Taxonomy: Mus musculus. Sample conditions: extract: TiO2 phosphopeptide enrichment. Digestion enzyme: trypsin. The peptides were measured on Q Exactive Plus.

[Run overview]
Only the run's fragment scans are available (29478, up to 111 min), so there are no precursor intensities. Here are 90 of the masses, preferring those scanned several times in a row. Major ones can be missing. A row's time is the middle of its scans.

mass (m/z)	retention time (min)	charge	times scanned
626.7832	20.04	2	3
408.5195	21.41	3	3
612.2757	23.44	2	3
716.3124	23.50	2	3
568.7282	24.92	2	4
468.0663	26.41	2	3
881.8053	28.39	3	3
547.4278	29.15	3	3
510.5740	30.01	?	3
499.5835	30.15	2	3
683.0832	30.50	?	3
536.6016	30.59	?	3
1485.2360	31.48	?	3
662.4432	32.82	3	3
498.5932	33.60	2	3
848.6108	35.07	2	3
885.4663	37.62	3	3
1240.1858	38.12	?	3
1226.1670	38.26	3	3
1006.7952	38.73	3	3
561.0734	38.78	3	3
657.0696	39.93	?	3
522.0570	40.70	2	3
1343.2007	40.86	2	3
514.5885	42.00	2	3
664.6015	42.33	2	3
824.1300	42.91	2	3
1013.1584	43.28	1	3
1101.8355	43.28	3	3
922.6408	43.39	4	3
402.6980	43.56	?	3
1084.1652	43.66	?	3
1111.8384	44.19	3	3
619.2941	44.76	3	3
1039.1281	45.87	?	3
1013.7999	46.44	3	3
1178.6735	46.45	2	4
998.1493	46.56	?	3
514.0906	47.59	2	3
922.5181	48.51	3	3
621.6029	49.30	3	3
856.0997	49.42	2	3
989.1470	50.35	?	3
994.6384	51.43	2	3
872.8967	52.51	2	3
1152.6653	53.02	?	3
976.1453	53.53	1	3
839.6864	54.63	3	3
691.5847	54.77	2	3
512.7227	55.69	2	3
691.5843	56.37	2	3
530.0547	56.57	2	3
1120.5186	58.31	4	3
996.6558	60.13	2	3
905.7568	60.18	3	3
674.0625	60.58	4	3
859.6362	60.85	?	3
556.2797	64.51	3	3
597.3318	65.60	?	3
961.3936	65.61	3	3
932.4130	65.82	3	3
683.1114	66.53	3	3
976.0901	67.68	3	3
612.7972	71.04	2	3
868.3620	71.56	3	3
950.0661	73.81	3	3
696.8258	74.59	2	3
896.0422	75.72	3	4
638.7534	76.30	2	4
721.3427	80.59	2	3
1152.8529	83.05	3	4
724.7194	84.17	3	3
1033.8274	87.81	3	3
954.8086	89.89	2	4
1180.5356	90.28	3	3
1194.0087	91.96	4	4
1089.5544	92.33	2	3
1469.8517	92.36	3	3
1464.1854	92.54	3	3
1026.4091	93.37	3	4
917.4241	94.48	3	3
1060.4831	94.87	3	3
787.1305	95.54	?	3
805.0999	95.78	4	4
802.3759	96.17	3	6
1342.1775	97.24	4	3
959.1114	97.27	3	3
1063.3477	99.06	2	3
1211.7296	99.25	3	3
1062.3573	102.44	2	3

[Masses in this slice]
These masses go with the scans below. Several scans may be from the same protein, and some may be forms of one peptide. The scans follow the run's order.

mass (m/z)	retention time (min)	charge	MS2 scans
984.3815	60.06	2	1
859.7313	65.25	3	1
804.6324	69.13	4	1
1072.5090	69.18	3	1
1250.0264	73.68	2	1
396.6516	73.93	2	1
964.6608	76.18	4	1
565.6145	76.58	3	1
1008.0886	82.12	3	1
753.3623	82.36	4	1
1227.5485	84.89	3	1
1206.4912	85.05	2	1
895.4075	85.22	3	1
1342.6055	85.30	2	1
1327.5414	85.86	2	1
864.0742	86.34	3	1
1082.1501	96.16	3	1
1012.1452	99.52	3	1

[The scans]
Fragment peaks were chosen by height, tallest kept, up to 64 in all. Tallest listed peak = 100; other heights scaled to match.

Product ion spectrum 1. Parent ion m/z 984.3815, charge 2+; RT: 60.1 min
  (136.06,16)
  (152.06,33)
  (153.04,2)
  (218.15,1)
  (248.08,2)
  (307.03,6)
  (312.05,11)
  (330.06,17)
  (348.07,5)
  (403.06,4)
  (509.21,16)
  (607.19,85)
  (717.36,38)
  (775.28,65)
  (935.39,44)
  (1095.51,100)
Fragment annotation: y2 at 218.15; y6 at 717.36; b5 at 607.19; b7 at 775.28; y10-98 at 1095.51; b5-98 at 509.21; prec-98^2 at 935.39
Candidate: [Gln->pyro-Glu]-QRS[Phospho]GDPAPPDS[Phospho]PSWEAK
ID confidence: strong, 90%

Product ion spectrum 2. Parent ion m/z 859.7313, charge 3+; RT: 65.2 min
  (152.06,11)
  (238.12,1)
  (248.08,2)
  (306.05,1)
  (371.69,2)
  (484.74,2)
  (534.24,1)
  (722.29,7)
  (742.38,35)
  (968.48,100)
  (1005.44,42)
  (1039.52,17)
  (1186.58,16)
Fragment annotation: y8 at 742.38; y8^2 at 371.69; y10 at 968.48; y10^2 at 484.74; y11 at 1039.52; y12 at 1186.58; b6 at 722.29; b9 at 1005.44
Candidate: SRS[Phospho]PVDSPVPASMFAPEPSSPGAAR
ID confidence: moderate, 75%
Alternative assignments: S[Phospho]RSPVDSPVPASMFAPEPSSPGAAR - very weak, 10%

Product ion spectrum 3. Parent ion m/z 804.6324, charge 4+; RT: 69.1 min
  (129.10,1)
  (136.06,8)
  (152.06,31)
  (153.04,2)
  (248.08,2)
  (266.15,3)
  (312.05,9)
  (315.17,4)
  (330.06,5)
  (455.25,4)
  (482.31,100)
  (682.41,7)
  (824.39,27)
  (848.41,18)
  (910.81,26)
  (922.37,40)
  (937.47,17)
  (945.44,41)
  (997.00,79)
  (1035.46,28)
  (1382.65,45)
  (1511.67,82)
Fragment annotation: y4 at 482.31; y8 at 945.44; y12 at 1382.65; y15^2 at 848.41; y18^2 at 997.00; b8 at 922.37; b9 at 1035.46; b3-98 at 266.15; b8-98 at 824.39; b9-98 at 937.47
Candidate: S[Phospho]PVKPMDSITSPSIAELHNSVTSC[Carbamidomethyl]DPPLR
ID confidence: strong, 85%

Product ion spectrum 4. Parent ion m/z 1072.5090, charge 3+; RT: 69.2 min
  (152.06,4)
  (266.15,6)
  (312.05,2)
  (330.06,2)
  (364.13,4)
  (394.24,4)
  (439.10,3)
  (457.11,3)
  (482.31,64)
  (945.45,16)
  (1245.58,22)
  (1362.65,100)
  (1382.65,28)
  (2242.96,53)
Same neutral mass as scan 3, at another charge and at about the same time. Recurring here: that scan's y4, y8 and y12.
Fragment annotation: y4 at 482.31; y8 at 945.45; y11 at 1245.58; y12 at 1382.65; y25^2 at 1362.65; b3 at 364.13; b3-98 at 266.15; b4-98 at 394.24
Candidate: S[Phospho]PVKPMDSITSPSIAELHNSVTSC[Carbamidomethyl]DPPLR
ID confidence: weak, 60%

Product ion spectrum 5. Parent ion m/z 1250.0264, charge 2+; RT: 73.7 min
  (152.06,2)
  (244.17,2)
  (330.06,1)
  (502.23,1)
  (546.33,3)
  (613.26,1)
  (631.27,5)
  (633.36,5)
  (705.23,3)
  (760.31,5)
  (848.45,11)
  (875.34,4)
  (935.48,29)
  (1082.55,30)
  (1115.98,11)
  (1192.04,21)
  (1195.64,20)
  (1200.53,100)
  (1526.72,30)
Fragment annotation: y2 at 244.17; y5 at 546.33; y6 at 633.36; y8 at 848.45; y9 at 935.48; y10 at 1082.55; y11 at 1195.64; y20-98^2 at 1115.98; b5-98 at 502.23; b6-98 at 631.27; b7-98 at 760.31; b8-98 at 875.34
Candidate: GLFS[Phospho]DEEDSEDLFSSQSSSKPK
ID confidence: very strong, 98%

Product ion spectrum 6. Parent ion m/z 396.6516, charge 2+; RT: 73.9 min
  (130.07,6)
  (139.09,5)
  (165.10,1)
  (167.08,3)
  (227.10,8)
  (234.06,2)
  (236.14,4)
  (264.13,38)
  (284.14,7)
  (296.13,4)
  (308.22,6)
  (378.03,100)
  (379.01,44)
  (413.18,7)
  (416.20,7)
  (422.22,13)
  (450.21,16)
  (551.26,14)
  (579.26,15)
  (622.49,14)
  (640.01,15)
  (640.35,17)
Fragment annotation: none
Candidate: no reliable match

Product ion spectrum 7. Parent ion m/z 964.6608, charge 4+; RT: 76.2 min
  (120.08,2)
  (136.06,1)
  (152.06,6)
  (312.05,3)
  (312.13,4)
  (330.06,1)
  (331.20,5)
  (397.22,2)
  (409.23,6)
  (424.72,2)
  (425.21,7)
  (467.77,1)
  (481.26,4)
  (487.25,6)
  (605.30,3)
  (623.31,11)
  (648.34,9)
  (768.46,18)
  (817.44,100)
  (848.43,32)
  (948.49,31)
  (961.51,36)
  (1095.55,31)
Fragment annotation: y3 at 331.20; y8 at 817.44; y8^2 at 409.23; y9 at 948.49; y10 at 1095.55; b3 at 312.13; b4 at 425.21; b6 at 623.31; b9 at 848.43; b9^2 at 424.72; b10 at 961.51; b10^2 at 481.26; b6-18 at 605.30; int. PSSSK at 487.25; imm(F) at 120.08
Candidate: SSHLPTPAGLFDDDDNDNDEDDNNFFMPSSSKPSK
ID confidence: strong, 90%

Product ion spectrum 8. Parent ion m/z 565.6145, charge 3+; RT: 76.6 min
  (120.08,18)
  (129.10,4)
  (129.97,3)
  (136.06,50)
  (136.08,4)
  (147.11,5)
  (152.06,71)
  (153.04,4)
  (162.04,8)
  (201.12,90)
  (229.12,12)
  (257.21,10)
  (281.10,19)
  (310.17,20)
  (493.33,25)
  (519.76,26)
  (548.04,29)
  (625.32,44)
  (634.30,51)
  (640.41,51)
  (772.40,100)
Fragment annotation: y1 at 147.11; y2 at 310.17; y5 at 625.32; y6 at 772.40; b2 at 229.12; y1-18 at 129.10; a2 at 201.12; imm(F) at 120.08; imm(Y) at 136.08
Candidate: DLISHDELFSDIYK
ID confidence: strong, 90%

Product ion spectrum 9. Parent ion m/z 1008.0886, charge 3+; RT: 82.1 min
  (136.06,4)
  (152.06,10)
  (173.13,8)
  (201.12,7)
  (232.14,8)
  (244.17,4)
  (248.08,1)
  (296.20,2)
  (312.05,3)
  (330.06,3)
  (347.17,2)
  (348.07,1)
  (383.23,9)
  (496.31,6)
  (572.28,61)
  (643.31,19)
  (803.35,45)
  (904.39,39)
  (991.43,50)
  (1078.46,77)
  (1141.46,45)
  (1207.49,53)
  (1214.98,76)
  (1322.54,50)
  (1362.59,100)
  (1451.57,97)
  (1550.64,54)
Fragment annotation: y2 at 232.14; y3 at 347.17; y5 at 572.28; y7 at 803.35; y8 at 904.39; y9 at 991.43; y10 at 1078.46; y11 at 1207.49; y12 at 1322.54; y13 at 1451.57; y14 at 1550.64; y20^2 at 1141.46; y21^2 at 1214.98; b2 at 201.12; y24-98^2 at 1362.59; b3-18 at 296.20; b4-98 at 383.23; b5-98 at 496.31; a2 at 173.13
Candidate: TVLS[Phospho]LFDEDEDKVEDESSTC[Carbamidomethyl]APQDGR
ID confidence: very strong, 98%

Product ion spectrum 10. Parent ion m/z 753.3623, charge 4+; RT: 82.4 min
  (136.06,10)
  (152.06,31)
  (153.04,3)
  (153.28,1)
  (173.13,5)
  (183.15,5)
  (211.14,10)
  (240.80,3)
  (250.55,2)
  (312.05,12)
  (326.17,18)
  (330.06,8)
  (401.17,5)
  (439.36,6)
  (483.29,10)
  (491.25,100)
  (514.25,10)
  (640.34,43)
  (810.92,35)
Fragment annotation: none
Candidate: unknown

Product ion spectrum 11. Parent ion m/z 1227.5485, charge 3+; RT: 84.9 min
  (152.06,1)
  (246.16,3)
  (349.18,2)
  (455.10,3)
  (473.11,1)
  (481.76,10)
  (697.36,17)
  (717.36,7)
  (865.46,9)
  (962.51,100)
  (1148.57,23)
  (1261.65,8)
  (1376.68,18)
Fragment annotation: y2 at 246.16; y7 at 697.36; y7^2 at 349.18; y9 at 865.46; y10 at 962.51; y10^2 at 481.76; y12 at 1148.57; y13 at 1261.65; y14 at 1376.68
Candidate: APEGDDFLS[Phospho]LHADSDGEGALQVDLGEPPAPPAADAR
ID confidence: very weak, 30%
Alternative assignments: APEGDDFLSLHADS[Phospho]DGEGALQVDLGEPPAPPAADAR - very weak, 30%

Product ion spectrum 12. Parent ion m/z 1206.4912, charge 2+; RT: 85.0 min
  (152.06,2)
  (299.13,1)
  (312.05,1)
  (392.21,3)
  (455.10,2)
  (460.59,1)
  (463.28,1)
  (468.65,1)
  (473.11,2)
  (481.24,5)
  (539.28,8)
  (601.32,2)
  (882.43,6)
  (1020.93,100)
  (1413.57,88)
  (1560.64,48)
Fragment annotation: y4 at 392.21; y5 at 539.28; y8 at 882.43; y13 at 1413.57; y14 at 1560.64; y20-98^2 at 1020.93
Candidate: SSVPS[Phospho]GGSLFGDDEDDDLFSSAK
ID confidence: weak, 60%
Alternative assignments: SSVPSGGS[Phospho]LFGDDEDDDLFSSAK - very weak, 15%; SS[Phospho]VPSGGSLFGDDEDDDLFSSAK - very weak, 10%

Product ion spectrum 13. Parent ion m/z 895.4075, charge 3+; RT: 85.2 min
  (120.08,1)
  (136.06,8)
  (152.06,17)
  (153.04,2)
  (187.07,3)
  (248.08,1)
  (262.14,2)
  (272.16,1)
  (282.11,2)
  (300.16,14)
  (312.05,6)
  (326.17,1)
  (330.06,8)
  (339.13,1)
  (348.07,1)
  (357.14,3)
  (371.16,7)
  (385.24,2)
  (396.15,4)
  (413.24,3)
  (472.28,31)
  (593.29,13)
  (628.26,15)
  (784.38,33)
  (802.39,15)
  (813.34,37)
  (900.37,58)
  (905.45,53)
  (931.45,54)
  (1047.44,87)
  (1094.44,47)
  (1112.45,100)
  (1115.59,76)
Fragment annotation: y2 at 262.14; y4 at 472.28; y7 at 813.34; y8 at 900.37; y9 at 1047.44; b2 at 187.07; b3 at 300.16; b4 at 413.24; y8-98 at 802.39; a3 at 272.16; a4 at 385.24; int. PLD at 326.17; int. GPSD at 357.14; int. PASD at 371.16; int. PASDQE at 628.26; imm(F) at 120.08
Candidate: EGLLPASDQEAGGPSDIFSSSS[Phospho]PLDK
ID confidence: moderate, 70%
Alternative assignments: EGLLPASDQEAGGPSDIFSSS[Phospho]SPLDK - very weak, 15%

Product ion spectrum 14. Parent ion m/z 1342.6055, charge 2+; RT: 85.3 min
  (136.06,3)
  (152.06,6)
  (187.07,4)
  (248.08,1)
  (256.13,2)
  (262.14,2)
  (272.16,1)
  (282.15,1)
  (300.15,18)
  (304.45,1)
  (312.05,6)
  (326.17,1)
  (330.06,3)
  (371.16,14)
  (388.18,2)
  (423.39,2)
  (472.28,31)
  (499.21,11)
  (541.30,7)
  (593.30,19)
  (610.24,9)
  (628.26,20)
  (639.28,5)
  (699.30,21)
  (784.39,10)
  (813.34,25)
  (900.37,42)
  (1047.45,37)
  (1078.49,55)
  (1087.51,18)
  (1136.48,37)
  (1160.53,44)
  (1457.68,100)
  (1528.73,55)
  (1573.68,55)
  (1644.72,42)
Fragment annotation: y2 at 262.14; y4 at 472.28; y5 at 639.28; y7 at 813.34; y8 at 900.37; y9 at 1047.45; y10 at 1160.53; y15 at 1573.68; y16 at 1644.72; y22^2 at 1136.48; b2 at 187.07; b3 at 300.15; y5-98 at 541.30; y22-98^2 at 1087.51; b3-18 at 282.15; a3 at 272.16; int. PAS at 256.13; int. PLD at 326.17; int. PASD at 371.16; int. PASDQ at 499.21; int. PASDQE at 628.26
Candidate: EGLLPASDQEAGGPSDIFSSSS[Phospho]PLDK
ID confidence: strong, 90%

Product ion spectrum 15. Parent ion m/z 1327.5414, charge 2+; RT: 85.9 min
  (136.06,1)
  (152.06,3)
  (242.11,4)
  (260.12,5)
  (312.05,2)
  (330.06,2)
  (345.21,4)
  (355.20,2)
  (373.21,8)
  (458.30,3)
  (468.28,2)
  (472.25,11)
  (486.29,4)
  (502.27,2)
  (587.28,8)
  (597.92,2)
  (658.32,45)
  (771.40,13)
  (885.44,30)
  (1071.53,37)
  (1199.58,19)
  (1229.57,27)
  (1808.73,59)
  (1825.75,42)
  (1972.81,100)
Fragment annotation: y4 at 472.25; y5 at 587.28; y6 at 658.32; y7 at 771.40; y8 at 885.44; y9 at 1071.53; y10 at 1199.58; b3 at 260.12; b4 at 373.21; b5 at 486.29; b3-18 at 242.11; b4-18 at 355.20; b5-18 at 468.28; a4 at 345.21; a5 at 458.30
Candidate: TSALLFS[Phospho]S[Phospho]DEEDQWNIADSHTK
ID confidence: strong, 90%

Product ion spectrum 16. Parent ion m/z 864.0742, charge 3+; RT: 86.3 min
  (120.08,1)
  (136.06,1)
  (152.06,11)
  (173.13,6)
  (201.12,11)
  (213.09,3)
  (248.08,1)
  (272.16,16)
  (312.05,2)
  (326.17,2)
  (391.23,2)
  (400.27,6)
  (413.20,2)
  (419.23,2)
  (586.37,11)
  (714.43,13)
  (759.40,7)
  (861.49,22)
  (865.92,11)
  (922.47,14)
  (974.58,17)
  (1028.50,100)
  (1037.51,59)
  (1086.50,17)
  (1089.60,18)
Fragment annotation: y3 at 400.27; y5 at 586.37; y6 at 714.43; y7 at 861.49; y8 at 974.58; y9 at 1089.60; y19^2 at 1086.50; b2 at 201.12; b3 at 272.16; b4 at 419.23; y19-98^2 at 1037.51; a2 at 173.13; a4 at 391.23; int. PD at 213.09; int. PDL at 326.17; int. PDLS at 413.20; imm(F) at 120.08
Candidate: SLAFPDLSEGSS[Phospho]TEDLFQSVKPR
ID confidence: very weak, 30%
Alternative assignments: SLAFPDLS[Phospho]EGSSTEDLFQSVKPR - very weak, 25%; SLAFPDLSEGS[Phospho]STEDLFQSVKPR - very weak, 25%; SLAFPDLSEGSST[Phospho]EDLFQSVKPR - very weak, 5%

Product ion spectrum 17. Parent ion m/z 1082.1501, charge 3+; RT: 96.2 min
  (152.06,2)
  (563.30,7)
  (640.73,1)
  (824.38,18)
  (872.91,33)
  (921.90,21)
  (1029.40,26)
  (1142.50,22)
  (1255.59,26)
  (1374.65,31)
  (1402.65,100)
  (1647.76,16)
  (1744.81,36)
Fragment annotation: y5 at 563.30; y16^2 at 921.90; b9 at 1029.40; b10 at 1142.50; b11 at 1255.59; b12 at 1402.65; y15-98 at 1647.76; y15-98^2 at 824.38; y16-98 at 1744.81; y16-98^2 at 872.91; a12 at 1374.65
Candidate: RTPADDEEDILFPPPTLTDEDFS[Phospho]PFGSR
ID confidence: weak, 50%
Alternative assignments: RTPADDEEDILFPPPTLT[Phospho]DEDFSPFGSR - very weak, 5%; RTPADDEEDILFPPPT[Phospho]LTDEDFSPFGSR - very weak, 5%

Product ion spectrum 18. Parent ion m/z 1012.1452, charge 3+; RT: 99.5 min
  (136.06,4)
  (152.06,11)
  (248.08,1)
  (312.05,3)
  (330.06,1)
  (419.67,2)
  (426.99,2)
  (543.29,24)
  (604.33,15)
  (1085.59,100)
Fragment annotation: y6 at 604.33; y11 at 1085.59; y11^2 at 543.29
Candidate: TS[Phospho]LLFEDDAESGSSLFGLPPTSVPSATTK
ID confidence: very weak, 15%
Alternative assignments: TSLLFEDDAESGSS[Phospho]LFGLPPTSVPSATTK - very weak, 15%; TSLLFEDDAESGS[Phospho]SLFGLPPTSVPSATTK - very weak, 10%; TSLLFEDDAES[Phospho]GSSLFGLPPTSVPSATTK - very weak, 10%

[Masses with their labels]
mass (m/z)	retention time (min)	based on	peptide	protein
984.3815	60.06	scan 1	[Gln->pyro-Glu]-QRS[Phospho]GDPAPPDS[Phospho]PSWEAK	Scaf1
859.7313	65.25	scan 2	SRS[Phospho]PVDSPVPASMFAPEPSSPGAAR (site uncertain)	Gtpbp1
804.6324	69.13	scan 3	S[Phospho]PVKPMDSITSPSIAELHNSVTSC[Carbamidomethyl]DPPLR	Zeb2
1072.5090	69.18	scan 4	S[Phospho]PVKPMDSITSPSIAELHNSVTSC[Carbamidomethyl]DPPLR (uncertain)	Zeb2, if the peptide is right
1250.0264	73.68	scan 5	GLFS[Phospho]DEEDSEDLFSSQSSSKPK	Washc2
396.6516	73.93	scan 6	no label	-
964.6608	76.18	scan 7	SSHLPTPAGLFDDDDNDNDEDDNNFFMPSSSKPSK	Washc2
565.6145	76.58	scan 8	DLISHDELFSDIYK	Tpt1
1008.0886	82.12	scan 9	TVLS[Phospho]LFDEDEDKVEDESSTC[Carbamidomethyl]APQDGR	Washc2
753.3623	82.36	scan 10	no label	-
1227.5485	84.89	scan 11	APEGDDFLS[Phospho]LHADSDGEGALQVDLGEPPAPPAADAR (only a guess)	Scaf1, if the peptide is right
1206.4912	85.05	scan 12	SSVPS[Phospho]GGSLFGDDEDDDLFSSAK (site uncertain)	Washc2
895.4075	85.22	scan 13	EGLLPASDQEAGGPSDIFSSSS[Phospho]PLDK (site uncertain)	Washc2
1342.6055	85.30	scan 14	EGLLPASDQEAGGPSDIFSSSS[Phospho]PLDK	Washc2
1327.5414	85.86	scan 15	TSALLFS[Phospho]S[Phospho]DEEDQWNIADSHTK	Washc2
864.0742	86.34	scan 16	SLAFPDLSEGSS[Phospho]TEDLFQSVKPR (site uncertain)	Washc2
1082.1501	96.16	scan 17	RTPADDEEDILFPPPTLTDEDFS[Phospho]PFGSR (only a guess)	Washc2, if the peptide is right
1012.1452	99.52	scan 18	TS[Phospho]LLFEDDAESGSSLFGLPPTSVPSATTK (only a guess)	Washc2, if the peptide is right

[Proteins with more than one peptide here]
- Scans 5, 7, 9, 12, 13, 14, 15 and 16: 7 peptides of WASH complex subunit 2 (Washc2, Q6PGL7). These scans cover residues 432-466, 530-551, 607-628, 762-787, 795-820, 866-888 and 1162-1184 of its 1334 residues. Scans 17 and 18 may belong here too.